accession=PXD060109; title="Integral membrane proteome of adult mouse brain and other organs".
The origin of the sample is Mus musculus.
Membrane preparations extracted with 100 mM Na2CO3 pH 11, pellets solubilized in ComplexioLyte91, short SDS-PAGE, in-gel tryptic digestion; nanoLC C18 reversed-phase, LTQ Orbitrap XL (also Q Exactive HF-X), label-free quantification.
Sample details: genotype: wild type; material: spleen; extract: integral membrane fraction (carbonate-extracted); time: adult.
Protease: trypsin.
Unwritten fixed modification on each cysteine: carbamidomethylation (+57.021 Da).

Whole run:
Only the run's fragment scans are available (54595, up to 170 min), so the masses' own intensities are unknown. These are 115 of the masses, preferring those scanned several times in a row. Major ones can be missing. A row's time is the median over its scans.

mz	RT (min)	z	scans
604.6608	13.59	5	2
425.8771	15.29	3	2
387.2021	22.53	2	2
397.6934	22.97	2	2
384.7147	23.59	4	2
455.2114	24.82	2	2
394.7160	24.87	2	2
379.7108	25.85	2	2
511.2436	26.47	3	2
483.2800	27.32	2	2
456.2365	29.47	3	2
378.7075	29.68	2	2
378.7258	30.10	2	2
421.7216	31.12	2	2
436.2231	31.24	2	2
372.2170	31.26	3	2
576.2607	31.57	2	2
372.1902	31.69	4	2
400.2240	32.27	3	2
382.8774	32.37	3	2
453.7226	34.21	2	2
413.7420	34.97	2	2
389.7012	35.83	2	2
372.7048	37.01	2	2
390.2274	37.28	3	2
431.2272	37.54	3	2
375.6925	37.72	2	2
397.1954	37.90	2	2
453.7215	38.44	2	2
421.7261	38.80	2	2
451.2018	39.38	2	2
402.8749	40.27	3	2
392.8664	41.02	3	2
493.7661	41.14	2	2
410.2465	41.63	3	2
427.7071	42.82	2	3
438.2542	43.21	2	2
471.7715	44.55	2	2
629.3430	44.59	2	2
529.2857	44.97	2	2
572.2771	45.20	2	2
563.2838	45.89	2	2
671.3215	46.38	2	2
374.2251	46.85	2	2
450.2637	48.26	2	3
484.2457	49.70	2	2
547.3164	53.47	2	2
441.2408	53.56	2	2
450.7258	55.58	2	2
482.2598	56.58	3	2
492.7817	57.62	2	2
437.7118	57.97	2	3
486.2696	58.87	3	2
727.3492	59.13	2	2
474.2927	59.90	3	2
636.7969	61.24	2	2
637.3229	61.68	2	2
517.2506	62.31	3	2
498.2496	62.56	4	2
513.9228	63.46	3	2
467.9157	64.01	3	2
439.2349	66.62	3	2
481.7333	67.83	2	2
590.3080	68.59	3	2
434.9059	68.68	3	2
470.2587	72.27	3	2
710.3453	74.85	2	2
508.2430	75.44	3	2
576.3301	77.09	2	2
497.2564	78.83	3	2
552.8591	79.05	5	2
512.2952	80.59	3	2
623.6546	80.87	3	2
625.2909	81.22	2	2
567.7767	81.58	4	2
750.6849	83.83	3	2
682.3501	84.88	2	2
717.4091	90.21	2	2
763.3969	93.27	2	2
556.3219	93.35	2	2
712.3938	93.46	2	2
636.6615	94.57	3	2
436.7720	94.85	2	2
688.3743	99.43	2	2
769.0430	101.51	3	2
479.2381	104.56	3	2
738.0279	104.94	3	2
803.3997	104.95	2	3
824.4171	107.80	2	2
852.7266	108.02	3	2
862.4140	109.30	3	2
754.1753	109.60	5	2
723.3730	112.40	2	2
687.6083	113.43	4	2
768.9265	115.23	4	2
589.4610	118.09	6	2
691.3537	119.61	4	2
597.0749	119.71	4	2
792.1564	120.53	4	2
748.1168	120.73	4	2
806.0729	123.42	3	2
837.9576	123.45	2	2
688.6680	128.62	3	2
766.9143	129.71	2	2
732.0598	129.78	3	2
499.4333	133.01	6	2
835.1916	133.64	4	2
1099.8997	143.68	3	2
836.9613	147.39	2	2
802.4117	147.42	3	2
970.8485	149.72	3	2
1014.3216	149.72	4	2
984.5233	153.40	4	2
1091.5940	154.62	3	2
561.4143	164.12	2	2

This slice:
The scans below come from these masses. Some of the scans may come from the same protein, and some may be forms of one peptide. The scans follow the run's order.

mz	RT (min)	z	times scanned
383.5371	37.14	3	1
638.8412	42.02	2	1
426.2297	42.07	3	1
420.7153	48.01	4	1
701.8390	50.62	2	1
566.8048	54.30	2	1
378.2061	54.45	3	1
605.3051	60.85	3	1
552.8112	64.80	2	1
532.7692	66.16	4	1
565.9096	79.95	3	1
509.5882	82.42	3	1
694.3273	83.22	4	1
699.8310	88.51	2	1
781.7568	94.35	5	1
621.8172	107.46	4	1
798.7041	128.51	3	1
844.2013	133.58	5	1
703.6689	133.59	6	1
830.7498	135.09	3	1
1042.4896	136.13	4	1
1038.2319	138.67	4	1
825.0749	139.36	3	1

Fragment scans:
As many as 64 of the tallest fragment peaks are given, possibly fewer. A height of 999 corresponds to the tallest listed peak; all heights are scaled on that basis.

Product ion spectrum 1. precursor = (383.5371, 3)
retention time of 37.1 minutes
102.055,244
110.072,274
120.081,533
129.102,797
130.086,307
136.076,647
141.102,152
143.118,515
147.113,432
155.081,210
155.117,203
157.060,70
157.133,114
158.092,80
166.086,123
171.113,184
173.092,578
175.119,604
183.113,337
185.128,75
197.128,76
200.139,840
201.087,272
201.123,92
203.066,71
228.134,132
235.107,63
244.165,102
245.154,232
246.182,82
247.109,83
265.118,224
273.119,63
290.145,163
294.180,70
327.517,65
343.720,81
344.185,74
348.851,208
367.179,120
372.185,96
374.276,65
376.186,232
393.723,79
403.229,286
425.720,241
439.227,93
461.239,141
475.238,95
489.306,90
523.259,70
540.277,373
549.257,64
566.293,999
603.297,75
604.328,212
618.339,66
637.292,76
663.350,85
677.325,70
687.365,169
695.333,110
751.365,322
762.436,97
Best hit: NLAVM[Oxidation]DDKVK (confidence 99%)
From: Spectrin alpha chain, erythrocytic 1 (Spta1, P08032)
Labelled peaks: 129.102 is y1-H2O+, 130.086 is y1-NH3+, 147.113 is y1+, 200.139 is a2+, 228.134 is b2+, 245.154 is y4++, 246.182 is y2+, 344.185 is y6-CH4SO++, 367.179 is y6-H2O++, 374.276 is y3+, 376.186 is y6++, 393.723 is y7-CH4SO++, 425.720 is y7++, 461.239 is y8++, 489.306 is y4+, 604.328 is y5+, 687.365 is y6-CH4SO+, 751.365 is y6+

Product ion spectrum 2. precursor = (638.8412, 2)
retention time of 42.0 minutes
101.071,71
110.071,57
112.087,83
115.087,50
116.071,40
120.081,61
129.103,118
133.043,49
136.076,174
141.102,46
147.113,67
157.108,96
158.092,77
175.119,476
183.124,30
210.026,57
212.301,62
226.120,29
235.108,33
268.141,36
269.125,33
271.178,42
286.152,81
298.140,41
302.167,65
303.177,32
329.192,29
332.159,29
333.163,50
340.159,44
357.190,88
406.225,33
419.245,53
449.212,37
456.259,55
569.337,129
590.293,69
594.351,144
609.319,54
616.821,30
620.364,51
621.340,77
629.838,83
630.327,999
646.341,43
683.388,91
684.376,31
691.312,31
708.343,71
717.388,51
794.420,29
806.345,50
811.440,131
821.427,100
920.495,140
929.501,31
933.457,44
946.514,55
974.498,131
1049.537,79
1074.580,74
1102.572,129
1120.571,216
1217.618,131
Best hit: RAEVLNQYQR (confidence 99%)
From: Spectrin alpha chain, erythrocytic 1 (Spta1, P08032)
Labelled peaks: 101.071 is imm Q, 112.087 is imm R-NH3, 136.076 is imm Y, 157.108 is y1-H2O+, 158.092 is y1-NH3+, 175.119 is y1+, 286.152 is y2-NH3+, 303.177 is y2+, 329.192 is a3+, 340.159 is b3-NH3+, 357.190 is b3+, 406.225 is b7++, 449.212 is y3-NH3+, 456.259 is b4+, 569.337 is b5+, 629.838 is precursor-H2O++, 630.327 is precursor-NH3++, 683.388 is b6+, 691.312 is y5-NH3+, 708.343 is y5+, 794.420 is b7-NH3+, 811.440 is b7+, 821.427 is y6+, 920.495 is y7+, 946.514 is a8+, 974.498 is b8+, 1049.537 is y8+, 1102.572 is b9+, 1120.571 is y9+

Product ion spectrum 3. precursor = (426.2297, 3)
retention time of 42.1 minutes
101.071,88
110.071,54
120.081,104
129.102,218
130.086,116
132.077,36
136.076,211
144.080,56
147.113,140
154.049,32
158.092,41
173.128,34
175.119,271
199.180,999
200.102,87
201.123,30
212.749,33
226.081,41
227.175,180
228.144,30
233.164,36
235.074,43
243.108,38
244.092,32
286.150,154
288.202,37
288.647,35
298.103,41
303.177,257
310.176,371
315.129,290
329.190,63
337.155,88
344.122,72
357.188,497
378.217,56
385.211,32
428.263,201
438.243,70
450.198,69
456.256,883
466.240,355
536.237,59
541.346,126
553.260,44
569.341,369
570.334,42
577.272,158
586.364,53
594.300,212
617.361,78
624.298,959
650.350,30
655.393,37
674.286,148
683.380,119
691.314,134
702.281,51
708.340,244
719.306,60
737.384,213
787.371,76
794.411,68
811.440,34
Same neutral mass as scan 2, in a different charge state and at about the same time. Shared peaks include that scan's b3+, b4+, b5+, b6+, b7+, y1+, y2+ and y5+.
Best hit: RAEVLNQYQR (confidence 99%)
From: Spectrin alpha chain, erythrocytic 1 (Spta1, P08032)
Labelled peaks: 101.071 is imm Q, 136.076 is imm Y, 158.092 is y1-NH3+, 175.119 is y1+, 228.144 is b2+, 243.108 is NQ internal, 286.150 is y2-NH3+, 303.177 is y2+, 329.190 is a3+, 357.188 is b3+, 428.263 is a4+, 438.243 is b4-H2O+, 456.256 is b4+, 466.240 is y3+, 541.346 is a5+, 569.341 is b5+, 577.272 is y4-NH3+, 594.300 is y4+, 683.380 is b6+, 691.314 is y5-NH3+, 708.340 is y5+, 794.411 is b7-NH3+, 811.440 is b7+

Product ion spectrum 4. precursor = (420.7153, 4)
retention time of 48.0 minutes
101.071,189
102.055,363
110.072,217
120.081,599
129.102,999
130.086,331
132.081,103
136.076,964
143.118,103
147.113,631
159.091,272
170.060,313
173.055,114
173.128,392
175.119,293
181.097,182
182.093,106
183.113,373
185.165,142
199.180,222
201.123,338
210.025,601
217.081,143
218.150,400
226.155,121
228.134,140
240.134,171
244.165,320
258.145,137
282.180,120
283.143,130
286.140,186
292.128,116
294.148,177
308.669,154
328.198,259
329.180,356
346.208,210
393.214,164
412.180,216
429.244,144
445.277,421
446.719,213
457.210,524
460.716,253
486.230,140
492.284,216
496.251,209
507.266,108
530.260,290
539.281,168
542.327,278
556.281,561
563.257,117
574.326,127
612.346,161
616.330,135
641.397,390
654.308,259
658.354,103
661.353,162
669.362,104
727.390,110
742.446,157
Best hit: YQKHESFVSEVQAK (confidence 99%)
From: Spectrin alpha chain, erythrocytic 1 (Spta1, P08032)
Labelled peaks: 101.071 is imm Q, 102.055 is imm E, 110.072 is imm H, 120.081 is imm F, 129.102 is y1-H2O+, 130.086 is y1-NH3+, 136.076 is imm Y, 147.113 is y1+, 201.123 is y2-NH3+, 218.150 is y2+, 292.128 is b2+, 328.198 is y3-H2O+, 329.180 is y3-NH3+, 346.208 is y3+, 445.277 is y4+, 460.716 is b7++, 661.353 is y6+

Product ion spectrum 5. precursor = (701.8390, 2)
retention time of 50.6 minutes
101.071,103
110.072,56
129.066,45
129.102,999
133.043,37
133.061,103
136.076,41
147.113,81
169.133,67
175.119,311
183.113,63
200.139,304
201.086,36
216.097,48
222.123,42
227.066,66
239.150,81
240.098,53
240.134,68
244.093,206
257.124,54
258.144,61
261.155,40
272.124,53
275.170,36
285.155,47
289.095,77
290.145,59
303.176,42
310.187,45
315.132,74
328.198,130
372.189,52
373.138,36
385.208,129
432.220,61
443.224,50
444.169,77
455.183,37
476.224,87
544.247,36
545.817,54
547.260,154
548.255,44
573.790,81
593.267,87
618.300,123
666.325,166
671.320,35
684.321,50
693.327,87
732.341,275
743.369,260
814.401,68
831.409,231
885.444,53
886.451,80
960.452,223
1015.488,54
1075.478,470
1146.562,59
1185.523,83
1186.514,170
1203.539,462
Best hit: AKQDEVNAAWDR (confidence 99%)
From: Spectrin alpha chain, erythrocytic 1 (Spta1, P08032)
Labelled peaks: 101.071 is imm Q, 175.119 is y1+, 183.113 is b2-NH3+, 200.139 is b2+, 257.124 is NAA internal, 285.155 is VNA internal, 290.145 is y2+, 310.187 is b3-H2O+, 328.198 is b3+, 372.189 is KQD internal, 373.138 is QDE internal, 443.224 is b4+, 476.224 is y3+, 547.260 is y4+, 593.267 is y10-H2O++, 618.300 is y5+, 666.325 is y11++, 693.327 is precursor-NH3++, 732.341 is y6+, 831.409 is y7+, 960.452 is y8+, 1075.478 is y9+, 1185.523 is y10-H2O+, 1186.514 is y10-NH3+, 1203.539 is y10+
Likely also present: DQAEVCQQQQAAPVDEAGR, charge 3, m/z 700.65; its peaks: 244.093 is b2+, 303.176 is y3+, 315.132 is b3+, 432.220 is y4+, 444.169 is b4+, 743.369 is y7+, 814.401 is y8+, 885.444 is y9+

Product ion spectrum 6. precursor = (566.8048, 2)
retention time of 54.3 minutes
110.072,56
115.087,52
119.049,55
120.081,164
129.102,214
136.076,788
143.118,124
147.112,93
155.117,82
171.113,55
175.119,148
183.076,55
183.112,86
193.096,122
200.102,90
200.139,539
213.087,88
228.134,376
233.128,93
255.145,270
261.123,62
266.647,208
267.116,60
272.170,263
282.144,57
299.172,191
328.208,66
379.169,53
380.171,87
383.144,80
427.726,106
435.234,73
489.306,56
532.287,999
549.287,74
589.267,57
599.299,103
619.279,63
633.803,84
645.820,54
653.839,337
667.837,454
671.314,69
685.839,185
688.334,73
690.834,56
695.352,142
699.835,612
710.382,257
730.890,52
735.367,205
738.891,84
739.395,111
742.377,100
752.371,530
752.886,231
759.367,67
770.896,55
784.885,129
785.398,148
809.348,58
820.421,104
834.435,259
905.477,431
Relative to scan 1, the neutral mass is about 15.99 Da lighter. The peaks in common include scan 1's b2+, y1+ and y4+. Moved by the same mass: scan 1's y6+ to 735.367.
Best hit: NLAVMDDKVK (confidence 99%)
From: Spectrin alpha chain, erythrocytic 1 (Spta1, P08032)
Labelled peaks: 129.102 is y1-H2O+, 147.112 is y1+, 200.139 is a2+, 228.134 is b2+, 282.144 is b3-NH3+, 299.172 is b3+, 489.306 is y4+, 735.367 is y6+, 834.435 is y7+, 905.477 is y8+

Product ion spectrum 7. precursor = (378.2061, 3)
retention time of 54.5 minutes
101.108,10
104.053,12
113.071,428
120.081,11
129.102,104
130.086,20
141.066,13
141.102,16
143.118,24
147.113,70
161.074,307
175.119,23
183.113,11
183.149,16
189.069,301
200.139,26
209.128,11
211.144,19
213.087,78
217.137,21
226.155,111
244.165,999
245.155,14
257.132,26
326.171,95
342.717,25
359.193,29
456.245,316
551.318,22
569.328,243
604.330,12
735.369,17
Relative to scan 1, the neutral mass is about 15.99 Da lighter. Recurring here: scan 1's y1+, y4++ and y5+. Moved by the same mass: scan 1's y6+ to 735.369.
Best hit: NLAVMDDKVK (confidence 90%)
From: Spectrin alpha chain, erythrocytic 1 (Spta1, P08032)
Labelled peaks: 101.108 is imm K, 104.053 is imm M, 129.102 is y1-H2O+, 130.086 is y1-NH3+, 147.113 is y1+, 200.139 is a2+, 245.155 is y4++, 604.330 is y5+, 735.369 is y6+

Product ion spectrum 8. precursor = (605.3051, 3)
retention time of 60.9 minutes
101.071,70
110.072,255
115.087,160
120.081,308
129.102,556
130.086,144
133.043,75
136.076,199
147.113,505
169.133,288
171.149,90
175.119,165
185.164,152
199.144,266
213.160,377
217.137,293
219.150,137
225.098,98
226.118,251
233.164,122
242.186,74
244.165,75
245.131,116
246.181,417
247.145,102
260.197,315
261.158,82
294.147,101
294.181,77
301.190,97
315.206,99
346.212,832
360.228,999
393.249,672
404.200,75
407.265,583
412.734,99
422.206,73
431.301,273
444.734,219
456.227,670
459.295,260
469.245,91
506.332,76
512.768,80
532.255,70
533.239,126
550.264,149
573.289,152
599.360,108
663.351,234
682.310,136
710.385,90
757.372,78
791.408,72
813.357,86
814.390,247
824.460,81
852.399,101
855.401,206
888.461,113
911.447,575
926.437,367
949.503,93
Best hit: LMISHSADAPQIQQM[Oxidation]K (confidence 99%)
From: Spectrin alpha chain, erythrocytic 1 (Spta1, P08032)
Labelled peaks: 101.071 is imm Q, 110.072 is imm H, 129.102 is y1-H2O+, 130.086 is y1-NH3+, 147.113 is y1+, 217.137 is a2+, 245.131 is b2+, 294.147 is y2+, 412.734 is y7-CH4SO++, 422.206 is y3+, 444.734 is y7++, 532.255 is y4-H2O+, 533.239 is y4-NH3+, 550.264 is y4+, 573.289 is y10++, 663.351 is y5+, 791.408 is y6+, 824.460 is y7-CH4SO+, 855.401 is b8+, 888.461 is y7+, 926.437 is b9+

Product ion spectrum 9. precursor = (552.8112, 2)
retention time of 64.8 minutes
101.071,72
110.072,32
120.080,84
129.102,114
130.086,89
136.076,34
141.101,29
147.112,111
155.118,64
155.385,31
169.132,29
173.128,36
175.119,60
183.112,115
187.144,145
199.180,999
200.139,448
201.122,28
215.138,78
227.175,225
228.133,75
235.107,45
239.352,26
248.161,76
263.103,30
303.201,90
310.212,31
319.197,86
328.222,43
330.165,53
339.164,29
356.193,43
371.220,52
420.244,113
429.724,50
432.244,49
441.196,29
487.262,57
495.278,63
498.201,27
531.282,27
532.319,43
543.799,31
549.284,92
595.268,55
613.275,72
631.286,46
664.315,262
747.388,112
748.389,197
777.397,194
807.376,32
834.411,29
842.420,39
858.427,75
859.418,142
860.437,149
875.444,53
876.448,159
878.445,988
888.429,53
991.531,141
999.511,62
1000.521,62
Best hit: IITLDETATK (confidence 99%)
From: Spectrin alpha chain, erythrocytic 1 (Spta1, P08032)
Labelled peaks: 129.102 is y1-H2O+, 130.086 is y1-NH3+, 147.112 is y1+, 187.144 is IT-CO internal, 199.180 is a2+, 215.138 is IT internal, 227.175 is b2+, 248.161 is y2+, 310.212 is b3-H2O+, 319.197 is y3+, 328.222 is b3+, 330.165 is TLD internal, 420.244 is y4+, 487.262 is y9-H2O++, 531.282 is y5-H2O+, 543.799 is precursor-H2O++, 549.284 is y5+, 664.315 is y6+, 777.397 is y7+, 860.437 is y8-H2O+, 878.445 is y8+, 991.531 is y9+
Likely also present: NLQSEVEGVK, charge 2, m/z 551.79; its peaks: 228.133 is b2+, 303.201 is y3+, 356.193 is b3+, 432.244 is y4+, 747.388 is y7+, 875.444 is y8+

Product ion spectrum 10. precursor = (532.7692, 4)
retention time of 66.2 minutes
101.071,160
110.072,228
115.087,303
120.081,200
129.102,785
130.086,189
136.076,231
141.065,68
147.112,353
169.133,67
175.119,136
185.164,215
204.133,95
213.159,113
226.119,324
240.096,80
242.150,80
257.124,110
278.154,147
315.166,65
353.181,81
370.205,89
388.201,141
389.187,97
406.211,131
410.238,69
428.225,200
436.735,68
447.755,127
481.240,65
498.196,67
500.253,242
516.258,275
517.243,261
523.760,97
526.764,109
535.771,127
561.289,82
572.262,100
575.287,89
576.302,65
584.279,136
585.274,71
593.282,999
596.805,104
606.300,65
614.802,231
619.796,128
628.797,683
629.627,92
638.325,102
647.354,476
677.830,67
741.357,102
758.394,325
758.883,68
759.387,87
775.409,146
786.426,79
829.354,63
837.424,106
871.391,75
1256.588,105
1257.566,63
Best hit: ADKLM[Oxidation]ISHSADAPQIQQMK (confidence 99%)
From: Spectrin alpha chain, erythrocytic 1 (Spta1, P08032)
Labelled peaks: 101.071 is imm Q, 110.072 is imm H, 129.102 is y1-H2O+, 130.086 is y1-NH3+, 147.112 is y1+, 226.119 is PQ internal, 242.150 is QI internal, 257.124 is QQ internal, 278.154 is y2+, 315.166 is b3+, 370.205 is QIQ internal, 388.201 is b7++, 389.187 is y3-NH3+, 406.211 is y3+, 410.238 is b4-H2O+, 428.225 is y7-NH3++, 436.735 is y7++, 500.253 is b9++, 516.258 is y4-H2O+, 517.243 is y4-NH3+, 526.764 is b10-H2O++, 535.771 is b10++, 575.287 is b5+, 584.279 is b11-H2O++, 593.282 is b11++, 619.796 is b12-H2O++, 628.797 is b12++, 647.354 is y5+, 741.357 is b14++, 758.394 is y6-NH3+, 775.409 is b7+, 1256.588 is b12+

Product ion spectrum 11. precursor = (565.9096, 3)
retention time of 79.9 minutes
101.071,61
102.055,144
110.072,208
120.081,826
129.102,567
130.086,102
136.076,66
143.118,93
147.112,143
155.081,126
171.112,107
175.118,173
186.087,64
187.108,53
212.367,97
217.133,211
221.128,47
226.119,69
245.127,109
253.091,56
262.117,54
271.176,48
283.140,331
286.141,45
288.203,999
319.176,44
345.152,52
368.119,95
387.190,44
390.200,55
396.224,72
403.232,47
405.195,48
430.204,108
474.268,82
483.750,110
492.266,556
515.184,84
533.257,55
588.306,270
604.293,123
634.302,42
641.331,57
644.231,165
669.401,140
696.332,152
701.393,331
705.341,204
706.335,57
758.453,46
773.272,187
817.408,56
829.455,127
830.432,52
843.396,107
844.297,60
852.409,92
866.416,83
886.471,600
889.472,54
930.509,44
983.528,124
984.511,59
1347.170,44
Best hit: HDDFEEAFTAQEEK (confidence 99%)
From: Spectrin alpha chain, erythrocytic 1 (Spta1, P08032)
Labelled peaks: 101.071 is imm Q, 102.055 is imm E, 110.072 is imm H, 120.081 is imm F, 129.102 is y1-H2O+, 130.086 is y1-NH3+, 147.112 is y1+, 253.091 is b2+, 368.119 is b3+, 387.190 is y3-H2O+, 405.195 is y3+, 515.184 is b4+, 533.257 is y4+, 604.293 is y5+, 644.231 is b5+, 705.341 is y6+, 773.272 is b6+, 844.297 is b7+, 852.409 is y7+
Likely also present: FPGQLNADLR, charge 2, m/z 565.80; its peaks: 175.118 is y1+, 245.127 is b2+, 288.203 is y2+, 403.232 is y3+, 430.204 is b4+, 474.268 is y4+, 588.306 is y5+, 701.393 is y6+, 829.455 is y7+, 843.396 is b8+, 886.471 is y8+, 983.528 is y9+

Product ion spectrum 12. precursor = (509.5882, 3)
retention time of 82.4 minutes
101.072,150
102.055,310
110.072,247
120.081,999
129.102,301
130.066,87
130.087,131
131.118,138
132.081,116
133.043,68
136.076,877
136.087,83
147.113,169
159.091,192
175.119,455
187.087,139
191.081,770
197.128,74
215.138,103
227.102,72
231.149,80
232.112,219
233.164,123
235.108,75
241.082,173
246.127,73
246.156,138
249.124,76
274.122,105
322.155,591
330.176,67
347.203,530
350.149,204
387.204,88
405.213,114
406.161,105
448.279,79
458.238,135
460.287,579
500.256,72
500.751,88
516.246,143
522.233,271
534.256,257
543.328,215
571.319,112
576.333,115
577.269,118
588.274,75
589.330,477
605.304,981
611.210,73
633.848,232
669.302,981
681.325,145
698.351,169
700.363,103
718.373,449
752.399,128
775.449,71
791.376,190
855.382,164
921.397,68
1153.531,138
Best hit: KFEEFQEELTAR (confidence 99%)
From: Spectrin alpha chain, erythrocytic 1 (Spta1, P08032)
Labelled peaks: 101.072 is imm Q, 102.055 is imm E, 120.081 is imm F, 175.119 is y1+, 246.156 is y2+, 330.176 is y3-NH3+, 347.203 is y3+, 387.204 is b3-H2O+, 405.213 is b3+, 406.161 is FEE internal, 460.287 is y4+, 516.246 is b4-H2O+, 534.256 is b4+, 571.319 is y5-H2O+, 589.330 is y5+, 681.325 is b5+, 700.363 is y6-H2O+, 718.373 is y6+, 791.376 is b6-H2O+, 921.397 is b7-NH3+

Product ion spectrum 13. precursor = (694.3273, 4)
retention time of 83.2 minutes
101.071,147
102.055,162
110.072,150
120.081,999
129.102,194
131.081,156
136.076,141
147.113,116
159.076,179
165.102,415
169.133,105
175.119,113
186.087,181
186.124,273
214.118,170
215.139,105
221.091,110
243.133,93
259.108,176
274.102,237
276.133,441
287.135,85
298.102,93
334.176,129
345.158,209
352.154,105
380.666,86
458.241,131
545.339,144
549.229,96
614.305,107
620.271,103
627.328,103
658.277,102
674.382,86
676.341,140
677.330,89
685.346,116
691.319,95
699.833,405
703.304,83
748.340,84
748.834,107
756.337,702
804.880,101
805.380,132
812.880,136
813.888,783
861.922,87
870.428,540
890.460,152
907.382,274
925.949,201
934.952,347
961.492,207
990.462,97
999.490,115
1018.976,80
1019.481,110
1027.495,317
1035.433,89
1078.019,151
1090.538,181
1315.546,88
Best hit: FQSADATGQELLDGNHEASEEIREK (confidence 99%)
From: Spectrin alpha chain, erythrocytic 1 (Spta1, P08032)
Labelled peaks: 101.071 is imm Q, 102.055 is imm E, 110.072 is imm H, 120.081 is imm F, 129.102 is y1-H2O+, 131.081 is SA-CO internal, 147.113 is y1+, 159.076 is SA internal, 186.087 is GQ internal, 215.139 is EL-CO internal, 243.133 is EL internal, 259.108 is b2-NH3+, 274.102 is SAD internal, 276.133 is b2+, 287.135 is QSA internal, 345.158 is b3-H2O+, 545.339 is y4+, 549.229 is b5+, 614.305 is y10++, 620.271 is b6+, 674.382 is y5+, 691.319 is y12-NH3++, 699.833 is y12++, 703.304 is b7-H2O+, 748.340 is y13-H2O++, 748.834 is y13-NH3++, 804.880 is y14-H2O++, 805.380 is y14-NH3++, 813.888 is y14++, 861.922 is y15-NH3++, 870.428 is y15++, 890.460 is y7+, 925.949 is y16-H2O++, 934.952 is y16++, 961.492 is y8+, 990.462 is y17-NH3++, 1018.976 is y18-NH3++, 1019.481 is y18-NH3++ 13C, 1027.495 is y18++, 1035.433 is b10+, 1078.019 is y19++, 1090.538 is y9+

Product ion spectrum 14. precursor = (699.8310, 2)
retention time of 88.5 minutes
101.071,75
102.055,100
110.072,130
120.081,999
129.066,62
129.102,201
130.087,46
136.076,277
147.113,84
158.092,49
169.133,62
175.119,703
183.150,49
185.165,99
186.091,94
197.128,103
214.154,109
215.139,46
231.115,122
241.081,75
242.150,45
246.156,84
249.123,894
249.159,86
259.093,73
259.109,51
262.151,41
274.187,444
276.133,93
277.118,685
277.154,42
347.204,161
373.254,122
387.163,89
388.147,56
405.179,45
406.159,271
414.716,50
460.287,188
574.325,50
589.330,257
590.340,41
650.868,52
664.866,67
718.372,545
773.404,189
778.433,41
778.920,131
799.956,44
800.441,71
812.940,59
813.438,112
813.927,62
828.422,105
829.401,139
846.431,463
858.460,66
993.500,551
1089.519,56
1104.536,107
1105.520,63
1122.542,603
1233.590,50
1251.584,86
Relative to scan 12, the neutral mass is about 128.10 Da lighter. The peaks in common include scan 12's y1+, y2+, y3+, y4+, y5+ and y6+. Moved by the same mass: scan 12's b3+ to 277.118 (b2+ here), b4+ to 406.159 (b3+ here).
Best hit: FEEFQEELTAR (confidence 99%)
From: Spectrin alpha chain, erythrocytic 1 (Spta1, P08032)
Labelled peaks: 101.071 is imm Q, 102.055 is imm E, 120.081 is imm F, 158.092 is y1-NH3+, 175.119 is y1+, 197.128 is LT-H2O internal, 215.139 is LT internal, 241.081 is EE-H2O internal, 246.156 is y2+, 249.123 is a2+, 259.093 is EE internal, 259.109 is b2-H2O+, 276.133 is FQ internal, 277.118 is b2+, 347.204 is y3+, 388.147 is b3-H2O+, 405.179 is EFQ internal, 406.159 is b3+, 414.716 is y7-H2O++, 460.287 is y4+, 589.330 is y5+, 718.372 is y6+, 828.422 is y7-H2O+, 829.401 is y7-NH3+, 846.431 is y7+, 993.500 is y8+, 1104.536 is y9-H2O+, 1105.520 is y9-NH3+, 1122.542 is y9+, 1251.584 is y10+

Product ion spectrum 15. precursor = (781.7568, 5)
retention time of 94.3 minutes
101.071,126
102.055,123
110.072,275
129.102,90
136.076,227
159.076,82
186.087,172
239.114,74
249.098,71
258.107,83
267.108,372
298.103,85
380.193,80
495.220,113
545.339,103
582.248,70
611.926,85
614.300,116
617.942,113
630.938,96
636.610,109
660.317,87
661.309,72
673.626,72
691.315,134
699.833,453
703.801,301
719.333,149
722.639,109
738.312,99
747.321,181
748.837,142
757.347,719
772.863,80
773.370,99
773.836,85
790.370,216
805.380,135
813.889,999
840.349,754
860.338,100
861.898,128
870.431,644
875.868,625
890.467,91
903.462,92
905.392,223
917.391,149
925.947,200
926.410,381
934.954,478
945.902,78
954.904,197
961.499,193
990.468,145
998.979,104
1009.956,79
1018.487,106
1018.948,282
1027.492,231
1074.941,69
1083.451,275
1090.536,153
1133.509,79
Relative to scan 13, the neutral mass is about 1130.47 Da heavier. Recurring here: scan 13's y8+, y9+, y10++, y12++, y14++, y15++, y16++ and y18++.
Best hit: HEIDSYDDRFQSADATGQELLDGNHEASEEIREK (confidence 99%)
From: Spectrin alpha chain, erythrocytic 1 (Spta1, P08032)
Labelled peaks: 101.071 is imm Q, 102.055 is imm E, 110.072 is imm H, 129.102 is y1-H2O+, 136.076 is imm Y, 159.076 is SA internal, 186.087 is GQ internal, 239.114 is a2+, 249.098 is b2-H2O+, 258.107 is QE internal, 267.108 is b2+, 380.193 is b3+, 495.220 is b4+, 545.339 is y4+, 582.248 is b5+, 614.300 is y10++, 691.315 is y12-NH3++, 699.833 is y12++, 703.801 is b11++, 722.639 is b19+++, 738.312 is b12-H2O++, 747.321 is b12++, 748.837 is y13-NH3++, 757.347 is y13++, 773.836 is b13-H2O++, 805.380 is y14-NH3++, 813.889 is y14++, 840.349 is b14++, 860.338 is b7+, 870.431 is y15++, 875.868 is b15++, 917.391 is b16-H2O++, 925.947 is y16-H2O++, 934.954 is y16++, 945.902 is b17-H2O++, 954.904 is b17++, 961.499 is y8+, 990.468 is y17-NH3++, 998.979 is y17++, 1018.487 is y18-H2O++, 1027.492 is y18++, 1074.941 is b19-NH3++, 1083.451 is b19++, 1090.536 is y9+

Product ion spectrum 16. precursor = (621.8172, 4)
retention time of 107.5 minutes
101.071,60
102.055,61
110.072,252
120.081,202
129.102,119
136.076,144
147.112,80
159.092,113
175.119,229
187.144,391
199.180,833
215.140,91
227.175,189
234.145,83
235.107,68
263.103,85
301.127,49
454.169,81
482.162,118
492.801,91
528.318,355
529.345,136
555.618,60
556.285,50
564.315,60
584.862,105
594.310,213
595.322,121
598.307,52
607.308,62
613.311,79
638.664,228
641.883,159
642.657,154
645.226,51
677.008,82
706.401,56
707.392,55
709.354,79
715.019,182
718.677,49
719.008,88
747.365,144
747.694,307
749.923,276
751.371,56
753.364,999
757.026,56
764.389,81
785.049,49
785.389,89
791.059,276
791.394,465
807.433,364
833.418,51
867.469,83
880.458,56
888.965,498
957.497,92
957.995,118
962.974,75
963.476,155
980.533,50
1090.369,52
Best hit: LIDNDHYDSENIAAIRDGLLAR (confidence 99%)
From: Spectrin alpha chain, erythrocytic 1 (Spta1, P08032)
Labelled peaks: 102.055 is imm E, 110.072 is imm H, 136.076 is imm Y, 175.119 is y1+, 199.180 is a2+, 227.175 is b2+, 301.127 is HY internal, 482.162 is DNDH internal, 492.801 is y9++, 528.318 is y10++, 529.345 is y5+, 584.862 is y11++, 638.664 is y17+++, 641.883 is y12++, 677.008 is y18+++, 706.401 is y13++, 715.019 is y19+++, 749.923 is y14++, 753.364 is y20+++, 791.059 is y21+++, 791.394 is y21+++ 13C, 807.433 is y15++, 880.458 is y16-NH3++, 888.965 is y16++, 957.497 is y17++, 957.995 is y17++ 13C

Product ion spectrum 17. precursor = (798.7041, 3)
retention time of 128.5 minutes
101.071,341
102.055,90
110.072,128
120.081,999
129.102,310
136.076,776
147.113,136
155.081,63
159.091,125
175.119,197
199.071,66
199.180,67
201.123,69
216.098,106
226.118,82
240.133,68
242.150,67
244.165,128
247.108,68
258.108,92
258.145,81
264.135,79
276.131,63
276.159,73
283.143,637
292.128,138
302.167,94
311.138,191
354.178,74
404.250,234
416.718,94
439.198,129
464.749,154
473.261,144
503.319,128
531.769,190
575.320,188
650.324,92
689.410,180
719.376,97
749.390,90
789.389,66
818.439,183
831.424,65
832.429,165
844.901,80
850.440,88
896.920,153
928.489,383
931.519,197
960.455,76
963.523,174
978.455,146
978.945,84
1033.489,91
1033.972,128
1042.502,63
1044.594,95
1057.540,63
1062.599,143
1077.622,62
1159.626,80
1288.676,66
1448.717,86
Best hit: FYQYSQECEDILEWVKEK (confidence 99%)
From: Spectrin alpha chain, erythrocytic 1 (Spta1, P08032)
Labelled peaks: 101.071 is imm Q, 102.055 is imm E, 120.081 is imm F, 129.102 is y1-H2O+, 136.076 is imm Y, 147.113 is y1+, 159.091 is imm W, 216.098 is SQ internal, 258.108 is QE internal, 258.145 is y2-H2O+, 264.135 is YQ-CO internal, 276.159 is y2+, 283.143 is a2+, 292.128 is YQ internal, 311.138 is b2+, 404.250 is y3+, 439.198 is b3+, 503.319 is y4+, 689.410 is y5+, 789.389 is y12++, 818.439 is y6+, 844.901 is y13-NH3++, 896.920 is y14++, 931.519 is y7+, 978.455 is y15++, 1033.489 is y16-H2O++, 1033.972 is y16-NH3++, 1042.502 is y16++, 1044.594 is y8+, 1159.626 is y9+, 1288.676 is y10+, 1448.717 is y11+

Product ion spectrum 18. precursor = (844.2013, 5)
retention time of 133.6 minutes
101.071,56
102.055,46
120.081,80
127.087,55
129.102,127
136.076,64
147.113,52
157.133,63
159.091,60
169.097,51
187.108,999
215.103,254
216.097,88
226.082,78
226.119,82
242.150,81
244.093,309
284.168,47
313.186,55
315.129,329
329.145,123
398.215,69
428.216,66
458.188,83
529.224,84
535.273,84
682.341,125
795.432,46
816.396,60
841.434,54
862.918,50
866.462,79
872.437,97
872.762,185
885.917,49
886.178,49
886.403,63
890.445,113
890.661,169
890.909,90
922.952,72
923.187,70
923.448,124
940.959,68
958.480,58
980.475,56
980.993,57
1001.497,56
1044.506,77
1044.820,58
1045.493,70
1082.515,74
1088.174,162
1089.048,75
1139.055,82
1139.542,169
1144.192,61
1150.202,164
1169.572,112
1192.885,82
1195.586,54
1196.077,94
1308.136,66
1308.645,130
Best hit: DVNEAIQWMEEKEPQLTSEDYGKDLVSSEALFHNHK (confidence 99%)
From: Spectrin alpha chain, erythrocytic 1 (Spta1, P08032)
Labelled peaks: 101.071 is imm Q, 102.055 is imm E, 120.081 is imm F, 129.102 is y1-H2O+, 136.076 is imm Y, 147.113 is y1+, 159.091 is imm W, 187.108 is a2+, 215.103 is b2+, 216.097 is NE-CO internal, 226.082 is NE-H2O internal, 226.119 is PQ internal, 242.150 is IQ internal, 244.093 is NE internal, 284.168 is y2+, 313.186 is AIQ internal, 315.129 is NEA internal, 329.145 is b3+, 398.215 is y3+, 428.216 is NEAI internal, 458.188 is b4+, 529.224 is b5+, 535.273 is y4+, 682.341 is y5+, 795.432 is y6+, 841.434 is y15++, 866.462 is y7+, 872.437 is y23+++, 980.475 is y17++, 1139.055 is y20++, 1169.572 is y10+, 1195.586 is y21++, 1308.136 is y23++, 1308.645 is y23++ 13C

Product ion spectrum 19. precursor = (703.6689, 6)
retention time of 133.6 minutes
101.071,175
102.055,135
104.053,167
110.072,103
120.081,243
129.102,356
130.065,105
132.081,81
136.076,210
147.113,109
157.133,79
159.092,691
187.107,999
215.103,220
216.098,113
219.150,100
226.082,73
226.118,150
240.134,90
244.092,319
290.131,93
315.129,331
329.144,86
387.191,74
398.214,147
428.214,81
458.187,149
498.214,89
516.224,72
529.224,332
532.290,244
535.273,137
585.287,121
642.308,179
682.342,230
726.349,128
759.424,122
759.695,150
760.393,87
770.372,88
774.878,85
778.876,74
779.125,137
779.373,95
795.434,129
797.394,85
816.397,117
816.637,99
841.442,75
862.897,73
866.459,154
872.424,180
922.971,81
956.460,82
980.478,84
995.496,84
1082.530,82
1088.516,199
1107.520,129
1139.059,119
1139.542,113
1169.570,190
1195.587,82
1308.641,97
Same neutral mass as scan 18, at another charge and at about the same time. The peaks in common include scan 18's y6+, y7+, y10+, y15++, y17++, y20++, y21++ and y23+++.
Best hit: DVNEAIQWMEEKEPQLTSEDYGKDLVSSEALFHNHK (confidence 99%)
From: Spectrin alpha chain, erythrocytic 1 (Spta1, P08032)
Labelled peaks: 101.071 is imm Q, 102.055 is imm E, 104.053 is imm M, 110.072 is imm H, 120.081 is imm F, 129.102 is y1-H2O+, 136.076 is imm Y, 147.113 is y1+, 159.092 is imm W, 187.107 is a2+, 215.103 is b2+, 216.098 is NE-CO internal, 226.082 is NE-H2O internal, 226.118 is PQ internal, 244.092 is NE internal, 315.129 is NEA internal, 329.144 is b3+, 398.214 is y3+, 428.214 is NEAI internal, 458.187 is b4+, 529.224 is b5+, 535.273 is y4+, 585.287 is y10++, 642.308 is b6+, 682.342 is y5+, 759.695 is y20+++, 770.372 is b7+, 795.434 is y6+, 797.394 is y21+++, 841.442 is y15++, 866.459 is y7+, 872.424 is y23+++, 922.971 is y16++, 956.460 is b8+, 980.478 is y17++, 995.496 is y8+, 1082.530 is y9+, 1088.516 is y19++, 1139.059 is y20++, 1169.570 is y10+, 1195.587 is y21++

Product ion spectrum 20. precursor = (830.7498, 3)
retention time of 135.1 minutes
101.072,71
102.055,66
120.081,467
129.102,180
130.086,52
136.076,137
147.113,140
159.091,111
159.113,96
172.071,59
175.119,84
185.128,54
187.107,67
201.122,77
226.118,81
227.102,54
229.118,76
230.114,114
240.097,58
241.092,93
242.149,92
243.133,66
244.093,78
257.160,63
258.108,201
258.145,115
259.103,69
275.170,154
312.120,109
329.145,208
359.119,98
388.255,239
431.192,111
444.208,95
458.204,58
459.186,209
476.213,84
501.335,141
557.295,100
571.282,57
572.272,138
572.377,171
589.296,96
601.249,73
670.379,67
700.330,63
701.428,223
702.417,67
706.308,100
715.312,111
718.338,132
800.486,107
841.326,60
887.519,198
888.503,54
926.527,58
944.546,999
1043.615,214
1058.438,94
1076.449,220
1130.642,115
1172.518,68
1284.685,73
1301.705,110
Best hit: QEAFLENEDLGNSVGSVEALLQK (confidence 99%)
From: Spectrin alpha chain, erythrocytic 1 (Spta1, P08032)
Labelled peaks: 101.072 is a1+, 102.055 is imm E, 120.081 is imm F, 129.102 is y1-H2O+, 130.086 is y1-NH3+, 147.113 is y1+, 159.113 is SV-CO internal, 172.071 is GN internal, 185.128 is AL internal, 187.107 is SV internal, 201.122 is DL-CO internal, 229.118 is DL internal, 230.114 is a2+, 240.097 is b2-H2O+, 241.092 is GNS-H2O internal, 242.149 is LQ internal, 243.133 is LE internal, 244.093 is EN internal, 257.160 is y2-H2O+, 258.108 is b2+, 258.145 is y2-NH3+, 259.103 is GNS internal, 275.170 is y2+, 312.120 is b3-NH3+, 329.145 is b3+, 359.119 is NED internal, 388.255 is y3+, 458.204 is b4-H2O+, 459.186 is b4-NH3+, 476.213 is b4+, 501.335 is y4+, 571.282 is b5-H2O+, 572.272 is b5-NH3+, 572.377 is y5+, 589.296 is b5+, 700.330 is b6-H2O+, 718.338 is b6+, 800.486 is y7+, 887.519 is y8+, 926.527 is y9-H2O+, 944.546 is y9+, 1043.615 is y10+, 1058.438 is b9-H2O+, 1076.449 is b9+, 1130.642 is y11+, 1172.518 is b10-NH3+, 1284.685 is y13-NH3+, 1301.705 is y13+

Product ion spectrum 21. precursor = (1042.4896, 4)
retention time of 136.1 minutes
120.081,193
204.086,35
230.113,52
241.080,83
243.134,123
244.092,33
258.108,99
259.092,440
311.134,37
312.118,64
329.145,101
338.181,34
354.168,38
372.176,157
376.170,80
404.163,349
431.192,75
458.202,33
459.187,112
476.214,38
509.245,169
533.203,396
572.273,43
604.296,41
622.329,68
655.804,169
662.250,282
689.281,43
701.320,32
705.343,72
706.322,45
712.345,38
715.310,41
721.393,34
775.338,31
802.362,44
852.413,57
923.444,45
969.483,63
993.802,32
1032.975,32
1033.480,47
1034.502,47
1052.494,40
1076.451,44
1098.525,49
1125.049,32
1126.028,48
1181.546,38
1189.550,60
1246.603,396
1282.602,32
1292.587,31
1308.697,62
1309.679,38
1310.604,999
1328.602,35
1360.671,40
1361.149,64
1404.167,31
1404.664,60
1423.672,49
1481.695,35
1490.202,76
Relative to scan 20, the neutral mass is about 1676.70 Da heavier. Recurring here: that scan's b2+, b3+, b4+ and b9+.
Best hit: QEAFLENEDLGNSVGSVEALLQKHDDFEEAFTAQEEK (confidence 90%)
From: Spectrin alpha chain, erythrocytic 1 (Spta1, P08032)
Labelled peaks: 120.081 is imm F, 230.113 is a2+, 241.080 is b2-NH3+, 243.134 is LE internal, 244.092 is EN internal, 258.108 is b2+, 259.092 is EE internal, 311.134 is b3-H2O+, 312.118 is b3-NH3+, 329.145 is b3+, 458.202 is b4-H2O+, 459.187 is b4-NH3+, 476.214 is b4+, 509.245 is QKHD internal, 572.273 is b5-NH3+, 604.296 is y5+, 655.804 is y11-H2O++, 701.320 is b6-NH3+, 705.343 is y6+, 852.413 is y7+, 923.444 is y8+, 1032.975 is y17++, 1033.480 is y17++ 13C, 1052.494 is y9+, 1076.451 is b9+, 1125.049 is y19++, 1181.546 is y10+, 1189.550 is b10+, 1282.602 is y22++, 1310.604 is y11-H2O+, 1328.602 is y11+, 1360.671 is y24++, 1404.167 is y25++, 1404.664 is y25++ 13C

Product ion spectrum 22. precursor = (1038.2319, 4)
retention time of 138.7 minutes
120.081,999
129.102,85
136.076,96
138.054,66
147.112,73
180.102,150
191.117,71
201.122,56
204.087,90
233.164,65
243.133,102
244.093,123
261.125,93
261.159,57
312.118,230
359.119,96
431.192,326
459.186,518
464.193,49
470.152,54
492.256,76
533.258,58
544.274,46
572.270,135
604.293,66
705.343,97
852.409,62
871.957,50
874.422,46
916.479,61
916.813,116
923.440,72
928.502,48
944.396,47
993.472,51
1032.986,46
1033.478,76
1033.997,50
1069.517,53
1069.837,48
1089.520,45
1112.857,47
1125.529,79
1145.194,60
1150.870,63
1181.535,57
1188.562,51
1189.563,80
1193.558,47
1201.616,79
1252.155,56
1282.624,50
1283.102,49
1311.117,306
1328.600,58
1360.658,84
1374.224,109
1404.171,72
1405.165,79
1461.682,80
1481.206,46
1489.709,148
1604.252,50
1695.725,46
Against scan 21, this peptide measures about 17.03 Da lighter. The peaks in common include scan 21's y7+, y8+, y10+, y11+, y17++, y22++, y24++ and y25++. Moved by the same mass: scan 21's b3+ to 312.118, b4+ to 459.186.
Best hit: [Gln->pyro-Glu]-QEAFLENEDLGNSVGSVEALLQKHDDFEEAFTAQEEK (confidence 99%)
From: Spectrin alpha chain, erythrocytic 1 (Spta1, P08032)
Labelled peaks: 120.081 is imm F, 129.102 is y1-H2O+, 147.112 is y1+, 233.164 is FL-CO internal, 243.133 is LE internal, 244.093 is EN internal, 261.159 is FL internal, 312.118 is b3+, 359.119 is NED internal, 431.192 is a4+, 459.186 is b4+, 533.258 is y4+, 544.274 is a5+, 572.270 is b5+, 604.293 is y5+, 705.343 is y6+, 852.409 is y7+, 874.422 is y23+++, 923.440 is y8+, 944.396 is b8+, 993.472 is y27+++, 1032.986 is y17++, 1033.478 is b28+++, 1069.517 is y29+++, 1089.520 is y18++, 1181.535 is y10+, 1189.563 is y20++, 1193.558 is y32+++, 1282.624 is y22++, 1311.117 is y23++, 1328.600 is y11+, 1360.658 is y24++, 1404.171 is y25++, 1481.206 is y27-NH3++, 1489.709 is y27++, 1695.725 is y14+

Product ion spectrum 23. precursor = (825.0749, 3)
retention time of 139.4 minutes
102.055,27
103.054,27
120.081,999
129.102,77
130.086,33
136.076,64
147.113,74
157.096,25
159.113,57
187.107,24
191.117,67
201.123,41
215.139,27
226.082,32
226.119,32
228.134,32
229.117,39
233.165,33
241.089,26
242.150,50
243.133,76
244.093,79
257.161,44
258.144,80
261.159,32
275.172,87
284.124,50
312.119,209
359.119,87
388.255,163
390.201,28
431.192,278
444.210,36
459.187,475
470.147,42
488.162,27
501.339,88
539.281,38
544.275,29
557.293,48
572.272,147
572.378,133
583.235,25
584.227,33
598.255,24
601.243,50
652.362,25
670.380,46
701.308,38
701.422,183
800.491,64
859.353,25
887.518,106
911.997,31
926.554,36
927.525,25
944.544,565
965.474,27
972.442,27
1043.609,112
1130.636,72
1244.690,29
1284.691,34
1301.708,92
Against scan 20, the neutral mass is about 17.02 Da lighter. Shared peaks include that scan's y4+, y5+, y7+, y8+, y9+, y10+, y11+ and y13+. Moved by the same mass: scan 20's b3+ to 312.119, b4+ to 459.187, b5+ to 572.272, b6+ to 701.308.
Best hit: [Gln->pyro-Glu]-QEAFLENEDLGNSVGSVEALLQK (confidence 99%)
From: Spectrin alpha chain, erythrocytic 1 (Spta1, P08032)
Labelled peaks: 102.055 is imm E, 120.081 is imm F, 129.102 is y1-H2O+, 130.086 is y1-NH3+, 147.113 is y1+, 157.096 is VG internal, 159.113 is SV-CO internal, 187.107 is SV internal, 201.123 is DL-CO internal, 215.139 is LE-CO internal, 226.082 is EN-H2O internal, 229.117 is DL internal, 233.165 is FL-CO internal, 242.150 is LQ internal, 243.133 is LE internal, 244.093 is EN internal, 257.161 is y2-H2O+, 258.144 is y2-NH3+, 261.159 is FL internal, 275.172 is y2+, 284.124 is a3+, 312.119 is b3+, 359.119 is NED internal, 388.255 is y3+, 390.201 is FLE internal, 431.192 is a4+, 459.187 is b4+, 488.162 is ENED internal, 501.339 is y4+, 544.275 is a5+, 572.272 is b5+, 572.378 is y5+, 701.308 is b6+, 701.422 is y6+, 800.491 is y7+, 887.518 is y8+, 944.544 is y9+, 1043.609 is y10+, 1130.636 is y11+, 1244.690 is y12+, 1284.691 is y13-NH3+, 1301.708 is y13+

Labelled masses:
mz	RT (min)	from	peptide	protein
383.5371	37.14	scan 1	NLAVM[Oxidation]DDKVK	Spta1
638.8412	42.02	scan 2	RAEVLNQYQR	Spta1
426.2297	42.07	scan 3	RAEVLNQYQR	Spta1
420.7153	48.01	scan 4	YQKHESFVSEVQAK	Spta1
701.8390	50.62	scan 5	AKQDEVNAAWDR	Spta1
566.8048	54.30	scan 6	NLAVMDDKVK	Spta1
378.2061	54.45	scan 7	NLAVMDDKVK	Spta1
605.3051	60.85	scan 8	LMISHSADAPQIQQM[Oxidation]K	Spta1
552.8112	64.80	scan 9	IITLDETATK	Spta1
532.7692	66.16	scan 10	ADKLM[Oxidation]ISHSADAPQIQQMK	Spta1
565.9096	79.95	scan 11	HDDFEEAFTAQEEK	Spta1
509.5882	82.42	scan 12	KFEEFQEELTAR	Spta1
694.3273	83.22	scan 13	FQSADATGQELLDGNHEASEEIREK	Spta1
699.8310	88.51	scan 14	FEEFQEELTAR	Spta1
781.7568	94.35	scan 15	HEIDSYDDRFQSADATGQELLDGNHEASEEIREK	Spta1
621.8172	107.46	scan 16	LIDNDHYDSENIAAIRDGLLAR	Spta1
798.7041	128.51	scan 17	FYQYSQECEDILEWVKEK	Spta1
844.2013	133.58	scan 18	DVNEAIQWMEEKEPQLTSEDYGKDLVSSEALFHNHK	Spta1
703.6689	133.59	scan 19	DVNEAIQWMEEKEPQLTSEDYGKDLVSSEALFHNHK	Spta1
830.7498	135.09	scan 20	QEAFLENEDLGNSVGSVEALLQK	Spta1
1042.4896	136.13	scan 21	QEAFLENEDLGNSVGSVEALLQKHDDFEEAFTAQEEK	Spta1
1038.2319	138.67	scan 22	[Gln->pyro-Glu]-QEAFLENEDLGNSVGSVEALLQKHDDFEEAFTAQEEK	Spta1
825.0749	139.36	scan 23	[Gln->pyro-Glu]-QEAFLENEDLGNSVGSVEALLQK	Spta1

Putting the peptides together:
- Scans 1, 2, 3, 4, 5, 6, 7, 8, 9, 10, 11, 12, 13, 14, 15, 16, 17, 18, 19, 20, 21, 22 and 23: 17 peptides of Spectrin alpha chain, erythrocytic 1 (Spta1, P08032). These scans cover residues 27-36, 89-102, 158-175, 197-208, 235-246, 270-305, 310-319, 325-343, 415-448 and 493-561 of its 2415 residues.